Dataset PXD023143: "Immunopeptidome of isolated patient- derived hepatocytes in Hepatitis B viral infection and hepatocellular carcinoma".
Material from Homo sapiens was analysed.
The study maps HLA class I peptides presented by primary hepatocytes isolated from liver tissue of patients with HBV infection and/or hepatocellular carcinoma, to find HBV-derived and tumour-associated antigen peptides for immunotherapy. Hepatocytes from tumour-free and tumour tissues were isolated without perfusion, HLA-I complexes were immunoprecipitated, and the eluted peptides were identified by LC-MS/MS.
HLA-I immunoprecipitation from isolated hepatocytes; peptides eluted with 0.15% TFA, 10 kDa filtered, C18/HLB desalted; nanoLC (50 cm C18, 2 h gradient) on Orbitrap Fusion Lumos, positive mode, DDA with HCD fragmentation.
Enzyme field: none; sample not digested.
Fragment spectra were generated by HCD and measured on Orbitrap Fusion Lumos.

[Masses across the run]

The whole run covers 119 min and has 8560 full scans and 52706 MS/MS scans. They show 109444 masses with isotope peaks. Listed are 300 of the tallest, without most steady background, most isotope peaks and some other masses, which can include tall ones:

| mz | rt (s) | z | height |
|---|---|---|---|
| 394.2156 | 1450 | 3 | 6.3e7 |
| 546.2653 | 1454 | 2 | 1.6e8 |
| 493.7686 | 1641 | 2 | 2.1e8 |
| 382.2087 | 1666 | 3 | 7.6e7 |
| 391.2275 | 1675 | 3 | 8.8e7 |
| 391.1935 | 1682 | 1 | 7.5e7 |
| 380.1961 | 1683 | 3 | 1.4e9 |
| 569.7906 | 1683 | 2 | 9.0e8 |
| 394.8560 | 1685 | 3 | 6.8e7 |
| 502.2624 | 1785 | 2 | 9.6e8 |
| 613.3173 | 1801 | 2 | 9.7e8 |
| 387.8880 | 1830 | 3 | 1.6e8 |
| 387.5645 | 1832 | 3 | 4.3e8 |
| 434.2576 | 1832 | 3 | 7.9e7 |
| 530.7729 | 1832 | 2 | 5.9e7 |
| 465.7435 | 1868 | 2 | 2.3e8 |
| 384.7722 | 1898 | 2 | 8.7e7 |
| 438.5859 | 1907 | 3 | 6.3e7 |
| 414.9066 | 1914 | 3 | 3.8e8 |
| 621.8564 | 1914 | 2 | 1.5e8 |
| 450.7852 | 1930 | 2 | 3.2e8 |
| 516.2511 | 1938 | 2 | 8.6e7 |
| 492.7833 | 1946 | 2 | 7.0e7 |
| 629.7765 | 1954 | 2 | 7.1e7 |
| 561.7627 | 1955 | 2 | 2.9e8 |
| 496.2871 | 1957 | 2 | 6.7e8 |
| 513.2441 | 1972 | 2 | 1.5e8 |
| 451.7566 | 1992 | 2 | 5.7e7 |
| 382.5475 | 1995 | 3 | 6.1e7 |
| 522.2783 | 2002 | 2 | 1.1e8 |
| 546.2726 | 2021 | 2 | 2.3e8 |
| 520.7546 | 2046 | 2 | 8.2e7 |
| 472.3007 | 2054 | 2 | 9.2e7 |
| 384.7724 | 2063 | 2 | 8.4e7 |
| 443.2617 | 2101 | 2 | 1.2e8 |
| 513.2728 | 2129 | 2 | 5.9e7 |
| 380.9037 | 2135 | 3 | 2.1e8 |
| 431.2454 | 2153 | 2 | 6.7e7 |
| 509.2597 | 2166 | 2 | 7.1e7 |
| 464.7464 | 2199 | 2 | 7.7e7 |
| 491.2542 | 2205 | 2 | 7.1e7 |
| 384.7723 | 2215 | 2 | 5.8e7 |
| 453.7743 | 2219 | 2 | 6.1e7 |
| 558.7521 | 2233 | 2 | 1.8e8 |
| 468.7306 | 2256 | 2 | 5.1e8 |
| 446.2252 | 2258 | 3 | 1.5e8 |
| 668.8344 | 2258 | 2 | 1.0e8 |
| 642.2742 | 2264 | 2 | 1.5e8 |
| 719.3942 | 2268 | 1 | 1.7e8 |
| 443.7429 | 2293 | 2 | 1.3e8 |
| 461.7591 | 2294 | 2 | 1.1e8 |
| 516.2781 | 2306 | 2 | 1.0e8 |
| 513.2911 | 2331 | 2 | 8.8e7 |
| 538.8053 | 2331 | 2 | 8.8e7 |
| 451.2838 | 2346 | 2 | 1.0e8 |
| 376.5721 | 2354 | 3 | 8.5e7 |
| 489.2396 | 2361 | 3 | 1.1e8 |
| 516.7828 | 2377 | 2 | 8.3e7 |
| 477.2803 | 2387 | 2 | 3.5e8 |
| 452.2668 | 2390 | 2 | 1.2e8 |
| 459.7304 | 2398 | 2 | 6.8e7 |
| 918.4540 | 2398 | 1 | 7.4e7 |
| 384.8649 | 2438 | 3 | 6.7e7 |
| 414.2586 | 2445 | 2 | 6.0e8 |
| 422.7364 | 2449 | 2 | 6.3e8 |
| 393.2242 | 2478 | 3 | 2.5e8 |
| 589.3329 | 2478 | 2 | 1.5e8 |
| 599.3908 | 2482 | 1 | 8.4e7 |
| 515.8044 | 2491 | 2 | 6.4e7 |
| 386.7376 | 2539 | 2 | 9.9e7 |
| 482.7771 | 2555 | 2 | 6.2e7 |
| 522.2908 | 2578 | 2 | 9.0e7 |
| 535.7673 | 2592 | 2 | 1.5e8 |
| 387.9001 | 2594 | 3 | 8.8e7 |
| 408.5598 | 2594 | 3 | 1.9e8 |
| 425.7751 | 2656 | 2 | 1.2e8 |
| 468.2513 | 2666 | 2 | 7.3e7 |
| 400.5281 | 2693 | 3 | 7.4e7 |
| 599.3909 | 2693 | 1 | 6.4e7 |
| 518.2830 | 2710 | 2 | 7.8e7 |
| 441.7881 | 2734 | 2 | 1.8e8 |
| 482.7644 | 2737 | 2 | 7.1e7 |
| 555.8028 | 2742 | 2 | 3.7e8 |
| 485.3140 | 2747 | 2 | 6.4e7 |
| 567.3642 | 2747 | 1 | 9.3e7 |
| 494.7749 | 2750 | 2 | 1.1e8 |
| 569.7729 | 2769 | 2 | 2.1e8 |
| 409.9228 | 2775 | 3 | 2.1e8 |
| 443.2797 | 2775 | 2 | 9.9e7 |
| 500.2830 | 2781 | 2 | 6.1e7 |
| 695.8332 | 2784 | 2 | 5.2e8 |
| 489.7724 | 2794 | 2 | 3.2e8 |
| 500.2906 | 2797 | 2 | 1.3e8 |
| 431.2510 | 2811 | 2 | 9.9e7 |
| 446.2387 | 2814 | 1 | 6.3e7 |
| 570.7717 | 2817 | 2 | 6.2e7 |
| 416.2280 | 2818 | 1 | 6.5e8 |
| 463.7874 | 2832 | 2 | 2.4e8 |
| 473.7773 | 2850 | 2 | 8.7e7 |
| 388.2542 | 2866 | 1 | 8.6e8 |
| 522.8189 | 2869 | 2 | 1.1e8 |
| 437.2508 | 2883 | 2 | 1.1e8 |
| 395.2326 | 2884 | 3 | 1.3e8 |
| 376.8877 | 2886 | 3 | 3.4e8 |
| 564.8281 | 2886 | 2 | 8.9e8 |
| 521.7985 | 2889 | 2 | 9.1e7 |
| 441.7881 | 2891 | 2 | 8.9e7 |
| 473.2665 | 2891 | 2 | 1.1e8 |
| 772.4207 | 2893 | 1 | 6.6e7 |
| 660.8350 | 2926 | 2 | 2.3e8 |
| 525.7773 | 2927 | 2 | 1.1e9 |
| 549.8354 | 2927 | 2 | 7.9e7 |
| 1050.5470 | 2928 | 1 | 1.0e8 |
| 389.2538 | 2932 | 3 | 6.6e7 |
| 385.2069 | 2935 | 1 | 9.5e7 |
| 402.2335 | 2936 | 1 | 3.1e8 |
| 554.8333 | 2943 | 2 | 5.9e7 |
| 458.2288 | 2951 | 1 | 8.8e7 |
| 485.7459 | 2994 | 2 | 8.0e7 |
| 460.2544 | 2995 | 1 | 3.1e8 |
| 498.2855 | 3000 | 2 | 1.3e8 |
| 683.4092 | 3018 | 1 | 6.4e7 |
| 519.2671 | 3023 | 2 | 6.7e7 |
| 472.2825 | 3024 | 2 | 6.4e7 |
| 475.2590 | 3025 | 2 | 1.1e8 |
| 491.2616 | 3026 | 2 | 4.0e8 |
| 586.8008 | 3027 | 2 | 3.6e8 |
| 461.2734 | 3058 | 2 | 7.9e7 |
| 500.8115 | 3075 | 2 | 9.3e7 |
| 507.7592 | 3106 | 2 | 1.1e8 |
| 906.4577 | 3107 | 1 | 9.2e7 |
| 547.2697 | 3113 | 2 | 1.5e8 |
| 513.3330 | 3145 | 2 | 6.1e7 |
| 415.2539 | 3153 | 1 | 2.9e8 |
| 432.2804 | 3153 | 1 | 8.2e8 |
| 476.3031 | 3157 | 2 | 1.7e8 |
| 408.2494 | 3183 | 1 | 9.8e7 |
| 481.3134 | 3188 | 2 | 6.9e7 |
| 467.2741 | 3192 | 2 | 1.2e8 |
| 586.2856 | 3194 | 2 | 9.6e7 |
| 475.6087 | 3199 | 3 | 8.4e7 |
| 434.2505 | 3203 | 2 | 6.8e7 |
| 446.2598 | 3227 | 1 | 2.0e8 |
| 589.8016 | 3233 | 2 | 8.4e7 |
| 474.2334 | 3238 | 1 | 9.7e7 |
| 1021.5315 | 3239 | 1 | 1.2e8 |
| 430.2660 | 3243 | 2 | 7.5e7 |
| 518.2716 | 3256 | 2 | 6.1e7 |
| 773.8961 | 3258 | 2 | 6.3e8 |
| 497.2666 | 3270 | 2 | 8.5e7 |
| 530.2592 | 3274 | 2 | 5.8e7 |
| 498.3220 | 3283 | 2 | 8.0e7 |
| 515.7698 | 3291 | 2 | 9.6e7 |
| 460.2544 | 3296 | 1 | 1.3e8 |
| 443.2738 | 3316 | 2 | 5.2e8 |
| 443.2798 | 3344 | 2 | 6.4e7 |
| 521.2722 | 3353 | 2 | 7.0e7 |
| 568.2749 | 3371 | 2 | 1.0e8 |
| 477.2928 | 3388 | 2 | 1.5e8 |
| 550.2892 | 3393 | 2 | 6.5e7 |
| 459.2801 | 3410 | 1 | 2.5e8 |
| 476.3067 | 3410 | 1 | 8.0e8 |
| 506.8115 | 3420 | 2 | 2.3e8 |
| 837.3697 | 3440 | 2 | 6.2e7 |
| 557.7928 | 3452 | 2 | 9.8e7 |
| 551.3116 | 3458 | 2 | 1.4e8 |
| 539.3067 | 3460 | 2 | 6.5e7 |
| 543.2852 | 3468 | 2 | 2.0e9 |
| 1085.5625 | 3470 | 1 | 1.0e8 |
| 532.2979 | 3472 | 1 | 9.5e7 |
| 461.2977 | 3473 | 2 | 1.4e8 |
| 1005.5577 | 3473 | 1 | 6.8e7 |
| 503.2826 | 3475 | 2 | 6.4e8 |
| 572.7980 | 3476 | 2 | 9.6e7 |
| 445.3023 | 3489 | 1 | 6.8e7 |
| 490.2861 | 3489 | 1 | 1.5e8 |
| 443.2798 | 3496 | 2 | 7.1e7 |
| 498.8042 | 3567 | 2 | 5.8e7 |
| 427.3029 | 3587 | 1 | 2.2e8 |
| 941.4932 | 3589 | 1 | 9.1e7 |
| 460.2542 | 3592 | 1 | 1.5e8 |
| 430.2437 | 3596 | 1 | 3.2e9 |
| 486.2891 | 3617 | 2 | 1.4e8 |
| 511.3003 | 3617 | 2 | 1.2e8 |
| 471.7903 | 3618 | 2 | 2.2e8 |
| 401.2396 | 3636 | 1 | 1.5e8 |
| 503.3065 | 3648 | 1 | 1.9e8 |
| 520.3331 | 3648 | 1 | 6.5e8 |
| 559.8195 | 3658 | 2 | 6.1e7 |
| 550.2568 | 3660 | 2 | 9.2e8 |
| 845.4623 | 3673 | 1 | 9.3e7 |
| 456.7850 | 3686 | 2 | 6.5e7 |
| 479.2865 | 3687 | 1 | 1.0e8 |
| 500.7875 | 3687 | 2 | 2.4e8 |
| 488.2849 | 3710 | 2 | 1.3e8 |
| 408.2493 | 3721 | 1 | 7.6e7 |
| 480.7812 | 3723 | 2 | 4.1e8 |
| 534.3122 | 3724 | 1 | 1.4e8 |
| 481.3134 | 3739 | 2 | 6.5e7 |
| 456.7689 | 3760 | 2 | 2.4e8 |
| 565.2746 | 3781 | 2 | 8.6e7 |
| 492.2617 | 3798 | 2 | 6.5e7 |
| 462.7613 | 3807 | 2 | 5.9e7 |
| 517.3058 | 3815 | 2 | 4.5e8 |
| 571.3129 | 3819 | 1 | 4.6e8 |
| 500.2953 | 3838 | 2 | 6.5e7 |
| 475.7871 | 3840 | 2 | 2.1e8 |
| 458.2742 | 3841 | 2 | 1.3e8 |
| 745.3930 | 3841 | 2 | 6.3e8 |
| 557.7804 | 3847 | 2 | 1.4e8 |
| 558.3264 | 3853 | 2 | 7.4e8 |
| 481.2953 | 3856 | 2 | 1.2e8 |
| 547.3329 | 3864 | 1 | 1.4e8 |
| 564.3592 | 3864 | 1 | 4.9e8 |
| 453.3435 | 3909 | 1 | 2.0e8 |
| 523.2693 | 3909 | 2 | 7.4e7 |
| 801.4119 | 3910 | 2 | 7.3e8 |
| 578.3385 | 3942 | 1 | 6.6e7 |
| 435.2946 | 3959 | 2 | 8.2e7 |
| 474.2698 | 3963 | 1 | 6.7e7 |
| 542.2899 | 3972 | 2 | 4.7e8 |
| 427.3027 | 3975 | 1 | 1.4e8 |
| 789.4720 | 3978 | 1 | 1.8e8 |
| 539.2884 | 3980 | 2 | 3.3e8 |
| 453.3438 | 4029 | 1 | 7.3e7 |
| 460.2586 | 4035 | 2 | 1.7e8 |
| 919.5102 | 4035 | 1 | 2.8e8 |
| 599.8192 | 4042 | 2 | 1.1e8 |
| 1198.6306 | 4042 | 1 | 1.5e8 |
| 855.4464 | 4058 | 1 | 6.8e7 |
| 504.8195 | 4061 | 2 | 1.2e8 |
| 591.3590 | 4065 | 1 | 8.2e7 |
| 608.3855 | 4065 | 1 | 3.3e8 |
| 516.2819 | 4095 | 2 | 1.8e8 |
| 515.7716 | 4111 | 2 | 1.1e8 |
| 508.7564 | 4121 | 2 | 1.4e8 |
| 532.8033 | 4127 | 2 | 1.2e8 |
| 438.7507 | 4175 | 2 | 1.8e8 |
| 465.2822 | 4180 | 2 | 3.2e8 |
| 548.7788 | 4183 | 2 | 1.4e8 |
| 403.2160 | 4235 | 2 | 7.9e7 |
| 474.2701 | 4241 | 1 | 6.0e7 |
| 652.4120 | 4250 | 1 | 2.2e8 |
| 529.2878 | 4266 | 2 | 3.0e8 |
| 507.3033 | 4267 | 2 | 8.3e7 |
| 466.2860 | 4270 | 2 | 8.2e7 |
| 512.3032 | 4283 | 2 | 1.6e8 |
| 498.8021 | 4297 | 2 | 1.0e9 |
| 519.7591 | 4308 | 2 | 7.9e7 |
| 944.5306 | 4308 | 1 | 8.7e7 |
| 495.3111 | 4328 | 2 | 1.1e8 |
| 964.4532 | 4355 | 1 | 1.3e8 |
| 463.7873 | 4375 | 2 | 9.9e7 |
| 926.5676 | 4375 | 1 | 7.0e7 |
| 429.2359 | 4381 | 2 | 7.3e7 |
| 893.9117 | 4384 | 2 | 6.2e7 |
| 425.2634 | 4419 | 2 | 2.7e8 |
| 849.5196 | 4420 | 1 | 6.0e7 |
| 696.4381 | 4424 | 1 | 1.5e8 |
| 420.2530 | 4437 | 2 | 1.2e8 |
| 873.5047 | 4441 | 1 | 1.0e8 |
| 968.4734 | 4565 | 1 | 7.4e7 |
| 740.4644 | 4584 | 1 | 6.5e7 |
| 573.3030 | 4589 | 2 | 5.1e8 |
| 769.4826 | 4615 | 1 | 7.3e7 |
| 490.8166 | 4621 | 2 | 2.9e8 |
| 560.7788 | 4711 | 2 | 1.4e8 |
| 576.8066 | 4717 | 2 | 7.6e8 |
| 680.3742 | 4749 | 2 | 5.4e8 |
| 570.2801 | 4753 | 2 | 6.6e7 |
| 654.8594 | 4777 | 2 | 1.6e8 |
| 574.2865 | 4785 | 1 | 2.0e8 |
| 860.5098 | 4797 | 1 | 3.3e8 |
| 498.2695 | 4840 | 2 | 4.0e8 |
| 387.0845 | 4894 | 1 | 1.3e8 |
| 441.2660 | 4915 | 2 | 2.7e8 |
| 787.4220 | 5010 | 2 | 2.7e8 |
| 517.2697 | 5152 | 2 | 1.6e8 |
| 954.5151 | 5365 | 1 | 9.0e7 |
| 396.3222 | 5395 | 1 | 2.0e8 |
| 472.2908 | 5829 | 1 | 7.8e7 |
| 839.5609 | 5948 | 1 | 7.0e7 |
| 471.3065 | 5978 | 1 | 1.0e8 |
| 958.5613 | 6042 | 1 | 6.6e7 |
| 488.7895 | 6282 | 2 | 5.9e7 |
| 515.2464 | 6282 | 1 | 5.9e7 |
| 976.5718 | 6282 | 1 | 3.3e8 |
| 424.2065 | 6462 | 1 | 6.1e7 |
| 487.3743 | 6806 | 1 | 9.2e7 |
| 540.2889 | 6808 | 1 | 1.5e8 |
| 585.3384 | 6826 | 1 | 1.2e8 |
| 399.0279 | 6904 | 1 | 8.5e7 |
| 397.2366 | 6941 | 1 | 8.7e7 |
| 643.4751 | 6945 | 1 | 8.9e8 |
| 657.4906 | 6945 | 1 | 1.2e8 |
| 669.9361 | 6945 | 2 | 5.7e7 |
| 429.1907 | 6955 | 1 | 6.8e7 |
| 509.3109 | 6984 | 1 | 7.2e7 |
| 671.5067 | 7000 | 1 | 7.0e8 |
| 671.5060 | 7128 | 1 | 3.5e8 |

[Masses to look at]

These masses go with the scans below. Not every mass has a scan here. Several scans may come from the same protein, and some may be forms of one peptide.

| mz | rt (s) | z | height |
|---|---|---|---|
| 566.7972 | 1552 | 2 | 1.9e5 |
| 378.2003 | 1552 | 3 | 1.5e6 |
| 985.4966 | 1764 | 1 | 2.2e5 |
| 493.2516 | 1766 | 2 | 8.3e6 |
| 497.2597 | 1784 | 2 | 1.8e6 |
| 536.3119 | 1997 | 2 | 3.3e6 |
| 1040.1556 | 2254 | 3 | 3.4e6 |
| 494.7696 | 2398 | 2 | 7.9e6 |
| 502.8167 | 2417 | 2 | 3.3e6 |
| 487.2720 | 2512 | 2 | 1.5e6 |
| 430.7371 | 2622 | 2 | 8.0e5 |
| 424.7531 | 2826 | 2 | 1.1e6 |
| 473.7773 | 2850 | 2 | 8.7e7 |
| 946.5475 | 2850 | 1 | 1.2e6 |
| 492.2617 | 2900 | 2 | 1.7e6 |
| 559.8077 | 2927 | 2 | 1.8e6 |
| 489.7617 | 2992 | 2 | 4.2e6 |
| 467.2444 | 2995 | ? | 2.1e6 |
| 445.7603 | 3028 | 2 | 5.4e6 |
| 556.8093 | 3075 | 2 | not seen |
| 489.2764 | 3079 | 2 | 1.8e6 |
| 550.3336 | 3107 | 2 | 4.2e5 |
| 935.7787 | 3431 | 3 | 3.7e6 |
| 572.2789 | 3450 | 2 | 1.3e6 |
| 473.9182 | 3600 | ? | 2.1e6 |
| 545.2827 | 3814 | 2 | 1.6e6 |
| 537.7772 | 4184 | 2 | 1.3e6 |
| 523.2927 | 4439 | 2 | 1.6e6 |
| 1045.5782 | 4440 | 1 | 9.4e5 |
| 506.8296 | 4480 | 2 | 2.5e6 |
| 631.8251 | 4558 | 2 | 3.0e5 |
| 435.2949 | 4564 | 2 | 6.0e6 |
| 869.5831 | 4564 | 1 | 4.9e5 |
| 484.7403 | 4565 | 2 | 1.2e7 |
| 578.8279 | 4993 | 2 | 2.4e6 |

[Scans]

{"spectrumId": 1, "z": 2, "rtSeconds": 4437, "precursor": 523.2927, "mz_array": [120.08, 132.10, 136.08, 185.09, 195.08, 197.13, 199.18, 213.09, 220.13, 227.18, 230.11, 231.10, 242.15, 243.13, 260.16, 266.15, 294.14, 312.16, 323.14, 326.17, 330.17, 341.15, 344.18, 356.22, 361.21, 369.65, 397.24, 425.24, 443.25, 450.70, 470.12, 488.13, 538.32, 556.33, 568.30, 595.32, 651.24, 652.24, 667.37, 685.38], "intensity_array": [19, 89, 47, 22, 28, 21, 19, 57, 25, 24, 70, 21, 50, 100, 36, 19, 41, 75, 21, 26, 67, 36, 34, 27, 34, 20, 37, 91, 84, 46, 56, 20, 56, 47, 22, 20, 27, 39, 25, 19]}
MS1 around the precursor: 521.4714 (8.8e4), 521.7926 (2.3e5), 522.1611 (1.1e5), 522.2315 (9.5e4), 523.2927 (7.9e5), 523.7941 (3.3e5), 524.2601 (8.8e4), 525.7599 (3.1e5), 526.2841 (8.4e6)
Top hit: ETVLIETQL (firm, 99%)
Assignments: y1 = 132.10, y2 = 260.16, y3 = 361.21, b2 = 231.10, b3 = 330.17, b4 = 443.25, b5 = 556.33, b6 = 685.38, y2-H2O = 242.15, y2-NH3 = 243.13, y3-NH3 = 344.18, b2-H2O = 213.09, b3-H2O = 312.16, b4-H2O = 425.24, b5-H2O = 538.32, b6-H2O = 667.37, int(LI-CO) = 199.18, int(LI) = 227.18, int(TQ) = 230.11, int(LIE) = 356.22

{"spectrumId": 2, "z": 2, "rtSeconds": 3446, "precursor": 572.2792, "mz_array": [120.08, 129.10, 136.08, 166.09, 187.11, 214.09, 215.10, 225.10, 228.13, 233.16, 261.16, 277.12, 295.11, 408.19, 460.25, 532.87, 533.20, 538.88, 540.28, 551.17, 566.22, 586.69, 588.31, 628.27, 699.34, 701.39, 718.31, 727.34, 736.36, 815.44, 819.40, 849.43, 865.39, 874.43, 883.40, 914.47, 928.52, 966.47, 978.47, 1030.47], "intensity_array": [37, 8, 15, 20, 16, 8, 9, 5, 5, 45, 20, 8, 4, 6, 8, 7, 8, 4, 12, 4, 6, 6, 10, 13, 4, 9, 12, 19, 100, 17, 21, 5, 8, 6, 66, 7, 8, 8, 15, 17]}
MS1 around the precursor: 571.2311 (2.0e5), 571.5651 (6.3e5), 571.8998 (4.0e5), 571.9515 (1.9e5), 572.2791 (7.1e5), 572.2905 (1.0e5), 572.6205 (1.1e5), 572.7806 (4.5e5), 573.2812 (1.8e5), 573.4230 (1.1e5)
Top hit: LFM(+15.99)PRSTEF (firm, 99%)
Assignments: y1 = 166.09, y6 = 736.36, y7 = 883.40, y8 = 1030.47, b2 = 261.16, b3 = 408.19, b7 = 849.43, b8 = 978.47, y2-H2O = 277.12, y7-CH4SO = 819.40, y7-H2O = 865.39, y8-CH4SO = 966.47, b8-CH4SO = 914.47, a2 = 233.16, prec-CH4SO 2+ = 540.28, int(FM(+15.99)) = 295.11, imm. F = 120.08

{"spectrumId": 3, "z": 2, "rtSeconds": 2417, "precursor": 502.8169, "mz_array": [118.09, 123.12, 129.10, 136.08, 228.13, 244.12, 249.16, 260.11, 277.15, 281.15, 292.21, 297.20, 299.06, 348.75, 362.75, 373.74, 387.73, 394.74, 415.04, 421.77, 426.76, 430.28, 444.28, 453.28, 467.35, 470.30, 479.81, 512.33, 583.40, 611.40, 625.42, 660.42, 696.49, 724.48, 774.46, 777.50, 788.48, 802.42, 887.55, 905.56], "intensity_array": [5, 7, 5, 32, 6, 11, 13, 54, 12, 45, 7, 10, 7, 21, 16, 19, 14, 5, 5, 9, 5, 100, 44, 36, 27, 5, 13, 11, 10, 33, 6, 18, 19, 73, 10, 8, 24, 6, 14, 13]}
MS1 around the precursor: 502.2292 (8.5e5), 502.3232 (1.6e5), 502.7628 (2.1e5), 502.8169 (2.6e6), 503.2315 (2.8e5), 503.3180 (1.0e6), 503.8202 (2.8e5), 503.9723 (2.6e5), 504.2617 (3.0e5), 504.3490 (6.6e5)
Top hit: VQRKVLYV (firm, 99%)
Assignments: y1 = 118.09, y2 = 281.15, y6 = 777.50, y7 = 905.56, y7 2+ = 453.28, b2 = 228.13, b4 = 512.33, b5 = 611.40, b6 = 724.48, b6 2+ = 362.75, b7 = 887.55, b7 2+ = 444.28, b5-H2O 2+ = 297.20, a5 = 583.40, a6 = 696.49, int(LY-CO) = 249.16, int(LY) = 277.15, imm. Y = 136.08

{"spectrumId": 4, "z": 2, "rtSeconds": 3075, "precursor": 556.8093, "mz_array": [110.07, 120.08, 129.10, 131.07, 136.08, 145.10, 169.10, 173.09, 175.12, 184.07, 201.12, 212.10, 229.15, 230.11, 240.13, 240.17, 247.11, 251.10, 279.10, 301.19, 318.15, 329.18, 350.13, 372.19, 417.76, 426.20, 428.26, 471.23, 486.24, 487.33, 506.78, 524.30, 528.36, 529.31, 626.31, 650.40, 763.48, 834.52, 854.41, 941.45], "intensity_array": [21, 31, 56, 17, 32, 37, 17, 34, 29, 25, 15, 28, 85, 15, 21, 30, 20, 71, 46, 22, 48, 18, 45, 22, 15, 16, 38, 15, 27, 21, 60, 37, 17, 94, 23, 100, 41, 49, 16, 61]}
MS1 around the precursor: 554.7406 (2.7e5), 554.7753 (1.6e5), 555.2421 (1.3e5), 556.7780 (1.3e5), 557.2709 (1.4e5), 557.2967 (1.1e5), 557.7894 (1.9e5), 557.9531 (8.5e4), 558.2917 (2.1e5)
Top hit: DYAIYLAKR (firm, 99%)
Assignments: y1 = 175.12, y4 = 487.33, y5 = 650.40, y6 = 763.48, y7 = 834.52, y7 2+ = 417.76, b2 = 279.10, b3 = 350.13, a2 = 251.10, imm. Y = 136.08

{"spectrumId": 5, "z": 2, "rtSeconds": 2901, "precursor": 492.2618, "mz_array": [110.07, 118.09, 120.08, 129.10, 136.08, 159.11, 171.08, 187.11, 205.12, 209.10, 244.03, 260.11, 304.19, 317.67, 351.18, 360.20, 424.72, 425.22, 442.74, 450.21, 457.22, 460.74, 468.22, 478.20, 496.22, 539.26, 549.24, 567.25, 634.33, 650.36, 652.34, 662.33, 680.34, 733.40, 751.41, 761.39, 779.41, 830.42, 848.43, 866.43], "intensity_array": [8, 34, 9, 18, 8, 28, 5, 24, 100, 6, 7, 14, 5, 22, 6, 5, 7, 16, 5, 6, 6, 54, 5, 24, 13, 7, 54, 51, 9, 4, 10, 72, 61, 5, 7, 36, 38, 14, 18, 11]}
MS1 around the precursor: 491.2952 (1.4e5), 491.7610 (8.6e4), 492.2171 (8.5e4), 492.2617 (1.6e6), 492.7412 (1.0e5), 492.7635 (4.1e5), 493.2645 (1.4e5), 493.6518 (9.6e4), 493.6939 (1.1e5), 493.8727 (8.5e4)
Top hit: ESAAHAIVSV (firm, 99%)
Assignments: y1 = 118.09, y2 = 205.12, y3 = 304.19, b5 = 496.22, b6 = 567.25, b7 = 680.34, b8 = 779.41, b9 = 866.43, y2-H2O = 187.11, b5-H2O = 478.20, b6-H2O = 549.24, b7-H2O = 662.33, b8-H2O = 761.39, b9-H2O = 848.43, b9-H2O 2+ = 424.72, a5 = 468.22, a6 = 539.26, a7 = 652.34, a8 = 751.41, int(AH) = 209.10, int(AAHA) = 351.18, imm. H = 110.07

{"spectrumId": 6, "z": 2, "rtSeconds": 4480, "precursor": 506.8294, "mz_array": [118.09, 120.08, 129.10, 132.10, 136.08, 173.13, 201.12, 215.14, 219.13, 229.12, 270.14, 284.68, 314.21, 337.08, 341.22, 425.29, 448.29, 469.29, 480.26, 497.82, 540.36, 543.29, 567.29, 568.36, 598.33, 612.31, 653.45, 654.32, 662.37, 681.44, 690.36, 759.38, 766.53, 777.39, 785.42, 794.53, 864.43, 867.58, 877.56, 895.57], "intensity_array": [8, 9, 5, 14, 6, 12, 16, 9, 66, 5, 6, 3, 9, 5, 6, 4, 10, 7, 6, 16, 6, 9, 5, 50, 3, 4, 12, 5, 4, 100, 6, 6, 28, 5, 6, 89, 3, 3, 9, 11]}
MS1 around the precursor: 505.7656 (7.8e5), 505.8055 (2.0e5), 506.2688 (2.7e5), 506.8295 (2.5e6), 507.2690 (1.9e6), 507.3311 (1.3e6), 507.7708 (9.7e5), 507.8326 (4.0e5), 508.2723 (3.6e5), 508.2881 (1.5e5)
Top hit: RQALVLLTV (firm, 98%)
Assignments: y1 = 118.09, y2 = 219.13, b4 = 469.29, b5 = 568.36, b5 2+ = 284.68, b6 = 681.44, b6 2+ = 341.22, b7 = 794.53, b8 = 895.57, b8 2+ = 448.29, y2-H2O = 201.12, y3-H2O = 314.21, b8-H2O = 877.56, a5 = 540.36, a6 = 653.45, a7 = 766.53, a8 = 867.58, prec-H2O 2+ = 497.82, int(LT) = 215.14

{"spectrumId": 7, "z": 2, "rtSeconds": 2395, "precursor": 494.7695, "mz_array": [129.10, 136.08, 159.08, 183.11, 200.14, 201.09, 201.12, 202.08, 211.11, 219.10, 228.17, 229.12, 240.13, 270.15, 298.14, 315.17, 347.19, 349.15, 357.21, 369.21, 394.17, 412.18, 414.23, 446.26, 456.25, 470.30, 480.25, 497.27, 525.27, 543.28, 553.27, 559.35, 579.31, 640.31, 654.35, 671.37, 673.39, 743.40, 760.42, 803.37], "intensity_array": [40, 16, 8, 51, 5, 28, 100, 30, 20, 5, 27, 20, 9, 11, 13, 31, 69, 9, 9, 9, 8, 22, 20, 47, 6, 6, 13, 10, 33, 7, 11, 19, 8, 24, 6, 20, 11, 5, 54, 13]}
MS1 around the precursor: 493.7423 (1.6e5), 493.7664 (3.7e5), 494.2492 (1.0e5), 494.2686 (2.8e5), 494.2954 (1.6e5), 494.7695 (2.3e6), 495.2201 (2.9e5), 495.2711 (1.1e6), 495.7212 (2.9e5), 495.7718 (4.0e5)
Top hit: EVSNIVKEA (firm, 99%)
Assignments: y2 = 219.10, y3 = 347.19, y4 = 446.26, y5 = 559.35, y6 = 673.39, y7 = 760.42, b2 = 229.12, b5 = 543.28, y2-H2O = 201.09, y7-NH3 = 743.40, b2-H2O = 211.11, b3-H2O = 298.14, b4-H2O = 412.18, b5-H2O = 525.27, a2 = 201.12, int(SN) = 202.08, int(VK) = 228.17, int(SNI) = 315.17, int(VKE) = 357.21, int(VSNI) = 414.23, int(IVKE) = 470.30

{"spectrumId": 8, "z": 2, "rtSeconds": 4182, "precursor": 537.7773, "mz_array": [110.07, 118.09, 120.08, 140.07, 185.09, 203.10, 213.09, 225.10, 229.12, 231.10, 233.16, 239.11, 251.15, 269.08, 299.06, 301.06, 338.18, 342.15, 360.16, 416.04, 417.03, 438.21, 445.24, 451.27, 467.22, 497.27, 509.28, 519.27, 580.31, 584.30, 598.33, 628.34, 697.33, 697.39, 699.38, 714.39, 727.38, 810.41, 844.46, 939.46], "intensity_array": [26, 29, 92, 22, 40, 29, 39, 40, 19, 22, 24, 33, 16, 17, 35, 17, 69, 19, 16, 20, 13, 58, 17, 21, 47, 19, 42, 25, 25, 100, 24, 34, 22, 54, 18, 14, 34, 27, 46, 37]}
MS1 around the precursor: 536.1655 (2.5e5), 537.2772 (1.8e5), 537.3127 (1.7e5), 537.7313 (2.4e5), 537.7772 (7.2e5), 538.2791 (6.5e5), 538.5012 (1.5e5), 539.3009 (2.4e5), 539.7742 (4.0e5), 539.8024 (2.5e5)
Top hit: ETFISHLEV (firm, 99%)
Assignments: y1 = 118.09, y4 = 497.27, y5 = 584.30, y6 = 697.39, y7 = 844.46, b2 = 231.10, y2-H2O = 229.12, b2-H2O = 213.09, b3-H2O = 360.16, b6-H2O = 697.33, b7-H2O = 810.41, b8-H2O = 939.46, a2 = 203.10, int(SH) = 225.10, int(HL) = 251.15, int(ISH) = 338.18, int(ISHL) = 451.27, int(SHLE) = 467.22, imm. H = 110.07, imm. F = 120.08

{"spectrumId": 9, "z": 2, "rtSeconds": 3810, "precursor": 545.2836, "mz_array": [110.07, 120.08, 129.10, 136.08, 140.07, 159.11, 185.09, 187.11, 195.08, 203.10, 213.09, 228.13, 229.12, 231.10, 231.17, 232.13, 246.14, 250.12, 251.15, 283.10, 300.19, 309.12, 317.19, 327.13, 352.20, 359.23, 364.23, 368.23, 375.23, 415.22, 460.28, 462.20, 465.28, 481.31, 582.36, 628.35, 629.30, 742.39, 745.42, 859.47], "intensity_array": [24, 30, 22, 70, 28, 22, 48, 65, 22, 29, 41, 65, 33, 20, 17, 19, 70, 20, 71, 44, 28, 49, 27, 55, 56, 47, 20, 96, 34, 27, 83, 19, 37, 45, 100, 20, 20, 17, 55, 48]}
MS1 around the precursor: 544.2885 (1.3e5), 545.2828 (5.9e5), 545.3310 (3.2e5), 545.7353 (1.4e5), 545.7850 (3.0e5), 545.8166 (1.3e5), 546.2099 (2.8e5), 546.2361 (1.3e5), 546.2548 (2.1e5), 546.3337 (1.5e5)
Top hit: ETNYTLHLV (firm, 99%)
Assignments: y2 = 231.17, y3 = 368.23, y4 = 481.31, y5 = 582.36, y6 = 745.42, y7 = 859.47, b2 = 231.10, b2-H2O = 213.09, b3-H2O = 327.13, a2 = 203.10, int(TLH) = 352.20, int(LHL) = 364.23, int(TLHL) = 465.28, imm. H = 110.07, imm. Y = 136.08

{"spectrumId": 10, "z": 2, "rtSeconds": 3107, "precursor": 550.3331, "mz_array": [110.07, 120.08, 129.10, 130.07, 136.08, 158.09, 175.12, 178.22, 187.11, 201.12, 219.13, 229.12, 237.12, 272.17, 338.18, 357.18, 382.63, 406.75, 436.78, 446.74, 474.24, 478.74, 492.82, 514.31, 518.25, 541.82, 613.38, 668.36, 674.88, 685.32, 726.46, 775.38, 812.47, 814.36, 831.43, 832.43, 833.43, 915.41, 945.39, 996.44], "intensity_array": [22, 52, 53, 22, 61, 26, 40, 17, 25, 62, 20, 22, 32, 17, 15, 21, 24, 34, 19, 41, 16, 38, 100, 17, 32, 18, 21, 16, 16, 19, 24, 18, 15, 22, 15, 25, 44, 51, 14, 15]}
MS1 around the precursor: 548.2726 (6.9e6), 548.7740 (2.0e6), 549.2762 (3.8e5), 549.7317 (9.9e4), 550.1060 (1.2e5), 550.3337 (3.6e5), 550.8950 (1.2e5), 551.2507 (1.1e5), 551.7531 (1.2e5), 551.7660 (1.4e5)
Top hit: DIQLVSRIR (firm, 99%)
Assignments: y1 = 175.12, y8 2+ = 492.82, b2 = 229.12, b3 = 357.18, b7 = 812.47, y1-NH3 = 158.09, y4-NH3 = 514.31, y5-NH3 = 613.38, y6-NH3 = 726.46, a2 = 201.12, prec-NH3 2+ = 541.82

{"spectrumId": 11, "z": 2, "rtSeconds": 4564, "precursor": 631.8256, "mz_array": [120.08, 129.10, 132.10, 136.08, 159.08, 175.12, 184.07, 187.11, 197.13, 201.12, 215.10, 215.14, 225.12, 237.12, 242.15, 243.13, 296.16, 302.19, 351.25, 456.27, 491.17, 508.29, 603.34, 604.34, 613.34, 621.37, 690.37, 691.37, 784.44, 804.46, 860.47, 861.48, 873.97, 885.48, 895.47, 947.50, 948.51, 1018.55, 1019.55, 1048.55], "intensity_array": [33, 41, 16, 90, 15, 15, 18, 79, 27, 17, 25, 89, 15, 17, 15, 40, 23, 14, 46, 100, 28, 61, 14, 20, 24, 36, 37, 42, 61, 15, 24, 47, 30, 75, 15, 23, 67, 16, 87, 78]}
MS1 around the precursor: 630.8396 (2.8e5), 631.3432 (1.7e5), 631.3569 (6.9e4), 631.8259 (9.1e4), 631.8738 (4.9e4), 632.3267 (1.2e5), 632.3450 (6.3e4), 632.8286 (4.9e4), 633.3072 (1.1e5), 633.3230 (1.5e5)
Top hit: DVYTYLGIYR (firm, 99%)
Assignments: y1 = 175.12, y4 = 508.29, y5 = 621.37, y6 = 784.44, y7 = 885.48, y8 = 1048.55, b2 = 215.10, y5-NH3 = 604.34, a2 = 187.11, imm. Y = 136.08

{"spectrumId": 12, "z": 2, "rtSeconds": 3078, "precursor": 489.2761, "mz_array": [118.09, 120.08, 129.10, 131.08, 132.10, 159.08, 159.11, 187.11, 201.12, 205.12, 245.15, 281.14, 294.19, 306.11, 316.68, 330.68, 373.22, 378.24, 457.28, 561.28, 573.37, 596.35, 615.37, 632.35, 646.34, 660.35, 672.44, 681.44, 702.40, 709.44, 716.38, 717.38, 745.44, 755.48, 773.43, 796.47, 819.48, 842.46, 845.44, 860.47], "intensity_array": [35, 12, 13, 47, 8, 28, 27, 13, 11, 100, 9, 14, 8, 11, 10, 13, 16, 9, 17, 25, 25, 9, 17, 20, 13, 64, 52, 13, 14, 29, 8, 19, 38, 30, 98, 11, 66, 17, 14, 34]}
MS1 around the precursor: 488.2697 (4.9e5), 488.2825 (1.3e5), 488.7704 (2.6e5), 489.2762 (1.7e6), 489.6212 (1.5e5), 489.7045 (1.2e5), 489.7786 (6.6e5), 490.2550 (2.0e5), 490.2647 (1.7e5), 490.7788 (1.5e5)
Top hit: SAM(+15.99)VRVISV (firm, 99%)
Assignments: y1 = 118.09, y2 = 205.12, y5 = 573.37, y6 = 672.44, y7 = 819.48, b2 = 159.08, b3 = 306.11, b5 = 561.28, b5 2+ = 281.14, b6 = 660.35, b6 2+ = 330.68, b7 = 773.43, b8 = 860.47, y2-H2O = 187.11, y7-CH4SO = 755.48, b6-CH4SO = 596.35, b7-CH4SO = 709.44, b8-CH4SO = 796.47, b8-H2O = 842.46, a2 = 131.08, a6 = 632.35, a7 = 745.44, prec-CH4SO 2+ = 457.28, int(IS) = 201.12

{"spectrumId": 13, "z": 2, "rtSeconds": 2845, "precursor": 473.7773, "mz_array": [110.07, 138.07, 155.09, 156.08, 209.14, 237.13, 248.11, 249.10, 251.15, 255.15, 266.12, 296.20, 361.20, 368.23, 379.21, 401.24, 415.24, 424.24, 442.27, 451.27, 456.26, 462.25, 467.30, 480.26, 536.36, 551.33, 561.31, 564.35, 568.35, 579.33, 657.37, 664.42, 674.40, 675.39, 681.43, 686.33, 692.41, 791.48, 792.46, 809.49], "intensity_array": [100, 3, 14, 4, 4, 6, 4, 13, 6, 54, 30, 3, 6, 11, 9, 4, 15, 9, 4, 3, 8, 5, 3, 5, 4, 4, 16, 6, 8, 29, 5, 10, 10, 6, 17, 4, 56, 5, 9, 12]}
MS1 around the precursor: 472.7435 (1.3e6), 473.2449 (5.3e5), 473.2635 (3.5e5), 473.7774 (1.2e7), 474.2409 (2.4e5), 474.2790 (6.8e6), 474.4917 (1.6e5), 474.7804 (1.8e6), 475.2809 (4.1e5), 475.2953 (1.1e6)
Top hit: HQITVLHV (firm, 99%)
Assignments: y2 = 255.15, y3 = 368.23, y4 = 467.30, y5 = 568.35, y6 = 681.43, y7 = 809.49, b2 = 266.12, b3 = 379.21, b4 = 480.26, b5 = 579.33, b6 = 692.41, b7 2+ = 415.24, y2-H2O = 237.13, y7-H2O = 791.48, y7-NH3 = 792.46, b2-H2O = 248.11, b2-NH3 = 249.10, b3-H2O = 361.20, b4-H2O = 462.25, b5-H2O = 561.31, b6-H2O = 674.40, a5 = 551.33, a6 = 664.42, int(LH) = 251.15, int(QITV) = 442.27, int(TVLH) = 451.27, imm. H = 110.07

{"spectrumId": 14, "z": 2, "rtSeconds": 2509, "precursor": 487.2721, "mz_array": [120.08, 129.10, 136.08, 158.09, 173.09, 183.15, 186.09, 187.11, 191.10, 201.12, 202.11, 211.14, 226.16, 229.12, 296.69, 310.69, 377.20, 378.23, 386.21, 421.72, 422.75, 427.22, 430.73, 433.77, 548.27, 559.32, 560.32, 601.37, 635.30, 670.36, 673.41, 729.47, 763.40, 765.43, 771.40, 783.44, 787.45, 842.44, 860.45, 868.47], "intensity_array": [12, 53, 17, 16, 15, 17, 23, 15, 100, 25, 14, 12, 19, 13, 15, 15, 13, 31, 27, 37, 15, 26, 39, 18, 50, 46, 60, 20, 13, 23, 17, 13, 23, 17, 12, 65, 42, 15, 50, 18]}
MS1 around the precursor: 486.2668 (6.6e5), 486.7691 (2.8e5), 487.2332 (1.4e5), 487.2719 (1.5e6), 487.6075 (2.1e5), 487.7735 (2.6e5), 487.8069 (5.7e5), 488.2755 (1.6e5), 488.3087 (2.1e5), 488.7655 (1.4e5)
Top hit: LPKSPPYTA (firm, 99%)
Assignments: y2 = 191.10, y5 = 548.27, y6 = 635.30, y7 = 763.40, y8 = 860.45, y8 2+ = 430.73, b2 = 211.14, b6 2+ = 310.69, b7 = 783.44, y2-H2O = 173.09, y8-H2O = 842.44, y8-H2O 2+ = 421.72, b7-H2O = 765.43, a2 = 183.15, int(PK) = 226.16, int(PKSPPY) = 670.36, imm. Y = 136.08

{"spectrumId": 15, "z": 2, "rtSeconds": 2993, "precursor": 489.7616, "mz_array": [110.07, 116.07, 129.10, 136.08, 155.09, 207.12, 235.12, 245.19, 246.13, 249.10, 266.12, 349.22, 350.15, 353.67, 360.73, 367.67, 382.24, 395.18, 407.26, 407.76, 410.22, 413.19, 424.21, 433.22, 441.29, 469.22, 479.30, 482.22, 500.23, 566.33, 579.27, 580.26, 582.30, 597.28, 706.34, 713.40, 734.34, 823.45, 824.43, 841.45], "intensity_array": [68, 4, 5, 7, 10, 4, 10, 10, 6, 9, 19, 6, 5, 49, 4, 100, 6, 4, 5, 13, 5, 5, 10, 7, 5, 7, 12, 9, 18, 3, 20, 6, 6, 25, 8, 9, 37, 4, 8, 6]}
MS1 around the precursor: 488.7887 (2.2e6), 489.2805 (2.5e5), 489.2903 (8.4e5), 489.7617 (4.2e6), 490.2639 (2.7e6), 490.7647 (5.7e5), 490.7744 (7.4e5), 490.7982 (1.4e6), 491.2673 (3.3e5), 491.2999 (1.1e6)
Top hit: HQFSPHIL (firm, 99%)
Assignments: y2 = 245.19, y3 = 382.24, y4 = 479.30, y5 = 566.33, y6 = 713.40, y7 = 841.45, b2 = 266.12, b3 = 413.19, b4 = 500.23, b5 = 597.28, b6 = 734.34, b6 2+ = 367.67, b7 2+ = 424.21, y7-H2O = 823.45, y7-NH3 = 824.43, b2-NH3 = 249.10, b3-H2O = 395.18, b4-H2O = 482.22, b5-H2O = 579.27, a6 = 706.34, int(PH-CO) = 207.12, int(PH) = 235.12, int(FSPH) = 469.22, imm. H = 110.07

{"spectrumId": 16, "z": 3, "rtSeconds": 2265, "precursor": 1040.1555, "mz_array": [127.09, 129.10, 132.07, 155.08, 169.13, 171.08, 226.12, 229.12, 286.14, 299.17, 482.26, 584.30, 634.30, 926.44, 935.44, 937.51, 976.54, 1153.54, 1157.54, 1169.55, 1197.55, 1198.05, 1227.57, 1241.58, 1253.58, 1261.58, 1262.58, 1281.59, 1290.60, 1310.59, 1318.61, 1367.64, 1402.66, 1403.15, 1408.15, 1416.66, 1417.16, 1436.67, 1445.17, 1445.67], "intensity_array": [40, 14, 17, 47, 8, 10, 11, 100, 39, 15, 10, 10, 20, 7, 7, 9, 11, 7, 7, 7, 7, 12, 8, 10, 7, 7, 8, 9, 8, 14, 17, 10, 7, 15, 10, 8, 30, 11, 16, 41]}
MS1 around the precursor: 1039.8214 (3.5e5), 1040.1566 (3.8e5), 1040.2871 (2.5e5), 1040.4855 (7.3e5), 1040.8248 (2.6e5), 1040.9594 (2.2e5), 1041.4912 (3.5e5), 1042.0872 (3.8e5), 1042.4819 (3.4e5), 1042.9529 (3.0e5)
Top hit: no reliable match

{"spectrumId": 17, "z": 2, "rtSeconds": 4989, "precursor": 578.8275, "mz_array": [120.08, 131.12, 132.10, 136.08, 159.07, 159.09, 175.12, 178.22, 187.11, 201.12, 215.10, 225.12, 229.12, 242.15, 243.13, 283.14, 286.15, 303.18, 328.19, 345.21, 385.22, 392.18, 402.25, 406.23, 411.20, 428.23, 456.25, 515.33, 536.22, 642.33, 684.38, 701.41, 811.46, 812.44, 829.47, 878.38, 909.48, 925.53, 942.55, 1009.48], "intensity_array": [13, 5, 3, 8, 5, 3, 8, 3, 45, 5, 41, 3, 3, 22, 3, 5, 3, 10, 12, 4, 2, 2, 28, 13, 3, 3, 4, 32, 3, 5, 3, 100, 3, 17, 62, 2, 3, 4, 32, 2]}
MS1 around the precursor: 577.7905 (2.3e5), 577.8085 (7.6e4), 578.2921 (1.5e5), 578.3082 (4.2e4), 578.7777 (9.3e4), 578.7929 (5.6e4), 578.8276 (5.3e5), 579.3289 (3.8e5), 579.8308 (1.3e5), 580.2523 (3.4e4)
Top hit: DVLQWIVQR (firm, 99%)
Assignments: y1 = 175.12, y2 = 303.18, y3 = 402.25, y4 = 515.33, y5 = 701.41, y6 = 829.47, y7 = 942.55, b2 = 215.10, b3 = 328.19, b4 = 456.25, b5 = 642.33, y2-NH3 = 286.15, y3-NH3 = 385.22, y5-NH3 = 684.38, y6-NH3 = 812.44, y7-NH3 = 925.53, a2 = 187.11, int(LQ) = 242.15, int(LQW) = 428.23, imm. W = 159.09

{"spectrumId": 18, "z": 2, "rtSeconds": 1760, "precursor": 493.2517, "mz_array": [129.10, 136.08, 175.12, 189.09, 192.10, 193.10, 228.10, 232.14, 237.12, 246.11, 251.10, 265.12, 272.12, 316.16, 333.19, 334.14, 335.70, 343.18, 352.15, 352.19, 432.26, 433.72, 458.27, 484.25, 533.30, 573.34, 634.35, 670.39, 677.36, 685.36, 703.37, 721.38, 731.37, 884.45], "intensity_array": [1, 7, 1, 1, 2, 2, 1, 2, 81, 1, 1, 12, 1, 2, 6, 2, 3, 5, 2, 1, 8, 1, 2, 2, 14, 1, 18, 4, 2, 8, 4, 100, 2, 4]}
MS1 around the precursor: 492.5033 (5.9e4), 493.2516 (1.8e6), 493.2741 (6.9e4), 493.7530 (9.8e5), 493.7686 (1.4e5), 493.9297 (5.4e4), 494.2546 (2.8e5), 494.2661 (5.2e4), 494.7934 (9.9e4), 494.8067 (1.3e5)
Top hit: TYSTTVTGR (firm, 99%)
Assignments: y1 = 175.12, y2 = 232.14, y3 = 333.19, y4 = 432.26, y5 = 533.30, y6 = 634.35, y7 = 721.38, y8 = 884.45, b2 = 265.12, b3 = 352.15, y3-NH3 = 316.16, y7-H2O = 703.37, y7-H2O 2+ = 352.19, y8-H2O 2+ = 433.72, b3-H2O = 334.14, a2 = 237.12, prec-H2O 2+ = 484.25, int(ST) = 189.09, int(YS) = 251.10, imm. Y = 136.08

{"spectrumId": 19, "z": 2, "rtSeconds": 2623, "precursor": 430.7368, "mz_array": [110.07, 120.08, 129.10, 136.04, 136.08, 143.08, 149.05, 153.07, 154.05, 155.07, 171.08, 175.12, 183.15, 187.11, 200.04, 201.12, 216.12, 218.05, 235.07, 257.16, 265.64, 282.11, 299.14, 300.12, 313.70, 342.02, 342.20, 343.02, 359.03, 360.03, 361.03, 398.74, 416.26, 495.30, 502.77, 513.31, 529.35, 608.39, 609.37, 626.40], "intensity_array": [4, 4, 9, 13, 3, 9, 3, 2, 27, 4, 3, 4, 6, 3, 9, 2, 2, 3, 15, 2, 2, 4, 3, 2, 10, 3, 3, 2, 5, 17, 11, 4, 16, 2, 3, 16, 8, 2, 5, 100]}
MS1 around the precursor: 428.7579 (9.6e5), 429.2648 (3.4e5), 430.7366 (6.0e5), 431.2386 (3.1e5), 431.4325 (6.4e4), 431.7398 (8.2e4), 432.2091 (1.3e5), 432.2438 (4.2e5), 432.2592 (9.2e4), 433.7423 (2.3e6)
Top hit: SM(+15.99)PLGARI (good, 90%)
Assignments: y4 = 416.26, y5 = 529.35, y6 = 626.40, y6 2+ = 313.70, b2 = 235.07, y6-NH3 = 609.37, b2-CH4SO = 171.08, prec-CH4SO 2+ = 398.74, int(PLGAR) = 495.30

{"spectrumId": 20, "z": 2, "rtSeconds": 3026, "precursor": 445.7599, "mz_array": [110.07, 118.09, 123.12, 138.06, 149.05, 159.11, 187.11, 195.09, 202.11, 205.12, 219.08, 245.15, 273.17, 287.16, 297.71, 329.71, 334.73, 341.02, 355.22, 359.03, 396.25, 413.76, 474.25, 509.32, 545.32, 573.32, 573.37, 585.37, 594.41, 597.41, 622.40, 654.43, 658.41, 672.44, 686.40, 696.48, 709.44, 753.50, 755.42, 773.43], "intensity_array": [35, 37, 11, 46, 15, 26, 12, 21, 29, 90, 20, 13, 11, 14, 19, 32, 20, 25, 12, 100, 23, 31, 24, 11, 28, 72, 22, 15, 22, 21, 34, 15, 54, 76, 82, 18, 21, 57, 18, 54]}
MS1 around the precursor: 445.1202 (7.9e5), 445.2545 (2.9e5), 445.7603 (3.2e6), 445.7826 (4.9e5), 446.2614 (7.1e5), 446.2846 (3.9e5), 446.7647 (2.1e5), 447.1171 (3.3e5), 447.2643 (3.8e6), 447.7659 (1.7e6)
Compared with scan 12, the neutral mass is about 87.03 Da lighter. Shared peaks include scan 12's y1, y2, y5 and y6. Moved by the same mass, divided by the ion's charge: scan 12's b3 to 219.08 (b2 here), b5 to 474.25 (b4 here), b6 to 573.32 (b5 here), b6 2+ to 287.16 (b5 2+ here), b7 to 686.40 (b6 here).
Top hit: AM(+15.99)VRVISV (firm, 99%)
Assignments: y1 = 118.09, y2 = 205.12, y5 = 573.37, y6 = 672.44, b2 = 219.08, b4 = 474.25, b5 = 573.32, b5 2+ = 287.16, b6 = 686.40, b7 = 773.43, y2-H2O = 187.11, y6-H2O = 654.43, b5-CH4SO = 509.32, b6-CH4SO = 622.40, b7-CH4SO = 709.44, b7-H2O = 755.42, a5 = 545.32, a6 = 658.41, prec-CH4SO 2+ = 413.76

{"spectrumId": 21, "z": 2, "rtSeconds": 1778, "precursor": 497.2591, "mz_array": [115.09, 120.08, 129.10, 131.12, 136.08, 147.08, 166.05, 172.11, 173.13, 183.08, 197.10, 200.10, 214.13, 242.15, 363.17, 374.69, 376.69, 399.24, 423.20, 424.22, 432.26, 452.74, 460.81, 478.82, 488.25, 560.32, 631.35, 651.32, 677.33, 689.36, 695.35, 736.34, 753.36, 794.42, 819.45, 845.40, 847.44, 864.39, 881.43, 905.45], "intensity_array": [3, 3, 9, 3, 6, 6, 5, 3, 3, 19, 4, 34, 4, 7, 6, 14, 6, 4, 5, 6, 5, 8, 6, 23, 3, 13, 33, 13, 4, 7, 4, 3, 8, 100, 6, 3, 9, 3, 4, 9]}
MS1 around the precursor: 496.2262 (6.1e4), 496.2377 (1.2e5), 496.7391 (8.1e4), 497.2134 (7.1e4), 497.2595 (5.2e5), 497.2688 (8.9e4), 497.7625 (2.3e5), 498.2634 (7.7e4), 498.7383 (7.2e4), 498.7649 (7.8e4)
Top hit: AQYAQRASV (firm, 99%)
Assignments: y4 = 432.26, y5 = 560.32, y6 = 631.35, y7 = 794.42, b2 = 200.10, b3 = 363.17, y8-NH3 = 905.45, y8-H2O 2+ = 452.74, b2-NH3 = 183.08, a2 = 172.11, prec-H2O 2+ = 488.25, imm. Y = 136.08

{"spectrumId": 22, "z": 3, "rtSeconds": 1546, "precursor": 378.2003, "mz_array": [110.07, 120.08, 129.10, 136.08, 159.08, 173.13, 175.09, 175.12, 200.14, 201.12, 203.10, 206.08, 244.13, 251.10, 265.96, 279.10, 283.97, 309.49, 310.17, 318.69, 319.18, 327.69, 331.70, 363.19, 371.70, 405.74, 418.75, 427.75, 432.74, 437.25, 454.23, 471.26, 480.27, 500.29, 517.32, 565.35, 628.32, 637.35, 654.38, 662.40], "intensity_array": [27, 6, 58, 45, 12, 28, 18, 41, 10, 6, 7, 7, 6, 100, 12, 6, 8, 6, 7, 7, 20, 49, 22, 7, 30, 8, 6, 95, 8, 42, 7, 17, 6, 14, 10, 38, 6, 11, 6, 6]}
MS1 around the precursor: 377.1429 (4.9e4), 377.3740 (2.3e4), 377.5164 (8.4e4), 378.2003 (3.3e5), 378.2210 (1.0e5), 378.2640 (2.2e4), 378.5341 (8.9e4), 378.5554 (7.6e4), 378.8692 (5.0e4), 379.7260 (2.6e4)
Top hit: DYTVHSVRR (firm, 98%)
Assignments: y1 = 175.12, y4 = 517.32, y5 = 654.38, y5 2+ = 327.69, y7 2+ = 427.75, b2 = 279.10, y4-NH3 = 500.29, y5-NH3 = 637.35, y5-H2O 2+ = 318.69, y5-NH3 2+ = 319.18, y7-H2O 2+ = 418.75, a2 = 251.10, int(TV-CO) = 173.13, int(TV) = 201.12, int(HSVR) = 480.27, imm. H = 110.07, imm. Y = 136.08

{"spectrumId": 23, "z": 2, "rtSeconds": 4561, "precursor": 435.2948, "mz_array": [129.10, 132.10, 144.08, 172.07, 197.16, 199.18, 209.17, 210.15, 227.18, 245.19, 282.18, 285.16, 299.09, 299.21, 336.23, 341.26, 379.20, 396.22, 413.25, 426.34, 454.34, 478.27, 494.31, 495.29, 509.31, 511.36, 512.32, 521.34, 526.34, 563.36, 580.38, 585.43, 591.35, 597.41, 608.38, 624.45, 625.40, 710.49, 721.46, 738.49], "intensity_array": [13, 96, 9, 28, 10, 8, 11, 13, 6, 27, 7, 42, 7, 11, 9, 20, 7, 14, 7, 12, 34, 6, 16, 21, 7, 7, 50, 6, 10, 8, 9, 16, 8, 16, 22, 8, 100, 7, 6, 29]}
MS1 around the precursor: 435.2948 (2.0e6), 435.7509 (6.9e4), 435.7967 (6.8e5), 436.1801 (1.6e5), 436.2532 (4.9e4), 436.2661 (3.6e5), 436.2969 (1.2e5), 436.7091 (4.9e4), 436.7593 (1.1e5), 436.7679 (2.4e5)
Top hit: NGIKVLLI (good, 95%)
Assignments: y1 = 132.10, y2 = 245.19, y5 = 585.43, b2 = 172.07, b3 = 285.16, b4 = 413.25, b5 = 512.32, b6 = 625.40, b7 = 738.49, y2-H2O = 227.18, b4-NH3 = 396.22, b5-H2O = 494.31, b5-NH3 = 495.29, b6-NH3 = 608.38, b7-NH3 = 721.46, a2 = 144.08, a6 = 597.41, a7 = 710.49, int(GIK) = 299.21, int(IKV) = 341.26, int(IKVL) = 454.34

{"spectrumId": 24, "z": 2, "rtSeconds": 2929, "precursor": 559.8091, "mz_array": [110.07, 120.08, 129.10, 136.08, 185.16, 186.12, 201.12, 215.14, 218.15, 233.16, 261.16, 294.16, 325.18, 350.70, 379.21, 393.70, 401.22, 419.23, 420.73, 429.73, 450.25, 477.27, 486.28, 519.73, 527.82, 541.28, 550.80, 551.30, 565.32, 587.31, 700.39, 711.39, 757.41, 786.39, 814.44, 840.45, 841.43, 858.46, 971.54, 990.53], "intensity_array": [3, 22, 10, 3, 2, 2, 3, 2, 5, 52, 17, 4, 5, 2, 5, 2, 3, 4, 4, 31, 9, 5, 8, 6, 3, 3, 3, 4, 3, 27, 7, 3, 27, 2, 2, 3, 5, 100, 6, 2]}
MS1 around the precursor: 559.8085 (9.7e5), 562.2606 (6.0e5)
Top hit: FITGIHRQF (firm, 99%)
Assignments: y3 = 450.25, y4 = 587.31, y4 2+ = 294.16, y5 = 700.39, y5 2+ = 350.70, y6 = 757.41, y6 2+ = 379.21, y7 = 858.46, y7 2+ = 429.73, y8 = 971.54, y8 2+ = 486.28, b2 = 261.16, b4 = 419.23, b8 2+ = 477.27, y7-H2O = 840.45, y7-NH3 = 841.43, y7-H2O 2+ = 420.73, b4-H2O = 401.22, a2 = 233.16, prec-H2O 2+ = 550.80, prec-NH3 2+ = 551.30, int(IT) = 215.14, imm. H = 110.07, imm. F = 120.08

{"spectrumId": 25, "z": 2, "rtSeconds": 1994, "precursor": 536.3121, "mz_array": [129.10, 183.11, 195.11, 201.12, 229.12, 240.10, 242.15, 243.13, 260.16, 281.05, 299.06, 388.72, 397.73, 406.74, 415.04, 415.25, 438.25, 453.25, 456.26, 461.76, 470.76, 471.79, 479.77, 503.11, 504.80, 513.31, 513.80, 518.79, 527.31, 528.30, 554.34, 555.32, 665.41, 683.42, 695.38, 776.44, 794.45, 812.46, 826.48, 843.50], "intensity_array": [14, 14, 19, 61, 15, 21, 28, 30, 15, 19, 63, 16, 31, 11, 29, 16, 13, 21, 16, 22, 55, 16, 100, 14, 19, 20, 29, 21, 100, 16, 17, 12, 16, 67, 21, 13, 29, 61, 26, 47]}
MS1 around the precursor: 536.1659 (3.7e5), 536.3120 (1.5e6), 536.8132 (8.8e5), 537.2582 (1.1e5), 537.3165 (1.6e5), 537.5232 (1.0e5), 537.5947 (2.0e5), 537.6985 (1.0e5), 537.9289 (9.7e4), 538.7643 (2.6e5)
Top hit: EVARVKEQL (firm, 99%)
Assignments: y2 = 260.16, y7 = 843.50, y8 2+ = 471.79, b2 = 229.12, b4 = 456.26, b5 = 555.32, b6 = 683.42, b7 = 812.46, b7 2+ = 406.74, b8 2+ = 470.76, y2-H2O = 242.15, y2-NH3 = 243.13, y7-NH3 = 826.48, b4-H2O = 438.25, b6-H2O = 665.41, b7-H2O = 794.45, b7-H2O 2+ = 397.73, b8-H2O 2+ = 461.76, a2 = 201.12, prec-H2O 2+ = 527.31

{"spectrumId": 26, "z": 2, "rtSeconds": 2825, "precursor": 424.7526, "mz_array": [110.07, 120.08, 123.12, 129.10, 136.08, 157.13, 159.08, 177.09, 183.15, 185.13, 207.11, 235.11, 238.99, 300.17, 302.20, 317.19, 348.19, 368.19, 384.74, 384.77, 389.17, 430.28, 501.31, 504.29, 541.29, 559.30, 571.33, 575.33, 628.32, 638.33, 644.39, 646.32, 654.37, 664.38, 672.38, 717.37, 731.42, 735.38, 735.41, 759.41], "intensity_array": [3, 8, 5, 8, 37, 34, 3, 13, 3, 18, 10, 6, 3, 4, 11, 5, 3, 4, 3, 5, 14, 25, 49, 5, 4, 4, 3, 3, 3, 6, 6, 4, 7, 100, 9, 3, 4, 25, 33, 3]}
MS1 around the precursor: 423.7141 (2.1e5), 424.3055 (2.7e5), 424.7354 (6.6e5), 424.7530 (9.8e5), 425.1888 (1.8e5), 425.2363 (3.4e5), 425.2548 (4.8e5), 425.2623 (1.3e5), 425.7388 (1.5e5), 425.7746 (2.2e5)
Top hit: LAYAIRAA (good, 95%)
Assignments: y3 = 317.19, y4 = 430.28, y5 = 501.31, y6 = 664.38, y7 = 735.41, b2 = 185.13, b3 = 348.19, y3-NH3 = 300.17, a2 = 157.13, int(AY-CO) = 207.11, int(AY) = 235.11, int(YAIR) = 504.29, imm. Y = 136.08

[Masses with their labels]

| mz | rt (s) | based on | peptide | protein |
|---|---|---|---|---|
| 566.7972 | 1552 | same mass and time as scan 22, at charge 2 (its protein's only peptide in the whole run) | DYTVHSVRR | TPP2 (rests on one peptide) |
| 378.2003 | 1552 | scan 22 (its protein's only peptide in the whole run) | DYTVHSVRR | TPP2 (rests on one peptide) |
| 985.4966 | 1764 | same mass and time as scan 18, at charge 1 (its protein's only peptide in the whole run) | TYSTTVTGR | LPA (rests on one peptide) |
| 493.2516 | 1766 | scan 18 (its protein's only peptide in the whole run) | TYSTTVTGR | LPA (rests on one peptide) |
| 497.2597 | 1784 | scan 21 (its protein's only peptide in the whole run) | AQYAQRASV | DIS3 (rests on one peptide) |
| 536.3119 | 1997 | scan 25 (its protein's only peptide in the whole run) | EVARVKEQL | HIP1R (rests on one peptide) |
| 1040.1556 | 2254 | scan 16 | unassigned | - |
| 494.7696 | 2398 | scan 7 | EVSNIVKEA | DYNLT1 |
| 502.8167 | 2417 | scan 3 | VQRKVLYV | EDC4 |
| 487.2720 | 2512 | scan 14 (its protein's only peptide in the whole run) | LPKSPPYTA | EIF4B (rests on one peptide) |
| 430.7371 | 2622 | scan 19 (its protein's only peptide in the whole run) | SM(+15.99)PLGARI | COA1 (rests on one peptide) |
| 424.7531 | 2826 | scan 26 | LAYAIRAA | EDC4 |
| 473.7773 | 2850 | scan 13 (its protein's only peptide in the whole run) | HQITVLHV | ELOVL5 (rests on one peptide) |
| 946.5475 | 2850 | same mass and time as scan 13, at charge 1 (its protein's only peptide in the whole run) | HQITVLHV | ELOVL5 (rests on one peptide) |
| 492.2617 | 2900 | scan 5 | ESAAHAIVSV | TIAL1 (or a close relative) |
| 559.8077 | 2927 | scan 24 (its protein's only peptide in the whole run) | FITGIHRQF | RAMP3 (rests on one peptide) |
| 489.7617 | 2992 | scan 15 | HQFSPHIL | CCDC71L |
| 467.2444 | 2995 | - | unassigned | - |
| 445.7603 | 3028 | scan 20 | AM(+15.99)VRVISV | EDC4 |
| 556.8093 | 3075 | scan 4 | DYAIYLAKR | RGS9 |
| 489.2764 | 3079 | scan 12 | SAM(+15.99)VRVISV | EDC4 |
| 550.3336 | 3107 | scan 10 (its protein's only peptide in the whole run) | DIQLVSRIR | H3-7 (rests on one peptide) |
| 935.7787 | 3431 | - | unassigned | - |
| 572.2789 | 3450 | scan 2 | LFM(+15.99)PRSTEF | CCDC71L |
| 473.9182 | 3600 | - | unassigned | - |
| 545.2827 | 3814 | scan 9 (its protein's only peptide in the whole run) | ETNYTLHLV | ANGPTL3 (rests on one peptide) |
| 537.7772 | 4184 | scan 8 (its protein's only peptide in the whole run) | ETFISHLEV | ABCC10 (rests on one peptide) |
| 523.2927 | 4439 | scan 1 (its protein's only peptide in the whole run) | ETVLIETQL | C8orf76 (or a close relative) (rests on one peptide) |
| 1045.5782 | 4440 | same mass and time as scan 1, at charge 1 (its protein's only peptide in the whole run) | ETVLIETQL | C8orf76 (or a close relative) (rests on one peptide) |
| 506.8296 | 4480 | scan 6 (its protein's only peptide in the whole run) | RQALVLLTV | SLC1A4 (rests on one peptide) |
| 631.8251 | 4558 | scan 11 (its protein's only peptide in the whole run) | DVYTYLGIYR | C11orf68 (rests on one peptide) |
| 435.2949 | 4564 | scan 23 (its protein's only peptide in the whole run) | NGIKVLLI | IDE (rests on one peptide) |
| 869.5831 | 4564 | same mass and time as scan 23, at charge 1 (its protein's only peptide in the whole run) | NGIKVLLI | IDE (rests on one peptide) |
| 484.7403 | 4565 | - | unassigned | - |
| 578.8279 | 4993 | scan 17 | DVLQWIVQR | RGS9 |

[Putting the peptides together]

- Scans 2 and 15: 2 peptides of Coiled-coil domain-containing protein 71L (CCDC71L, Q8N9Z2). These scans cover residues 62-70 and 86-93 of its 235 residues.
- Scans 3, 12, 20 and 26: 4 peptides of Enhancer of mRNA-decapping protein 4 (EDC4, Q6P2E9). These scans cover residues 145-152, 156-164 and 426-433 of its 1401 residues.
- Scans 4 and 17: 2 peptides of Regulator of G-protein signaling 9 (RGS9, O75916). These scans cover residues 54-62 and 120-128 of its 674 residues.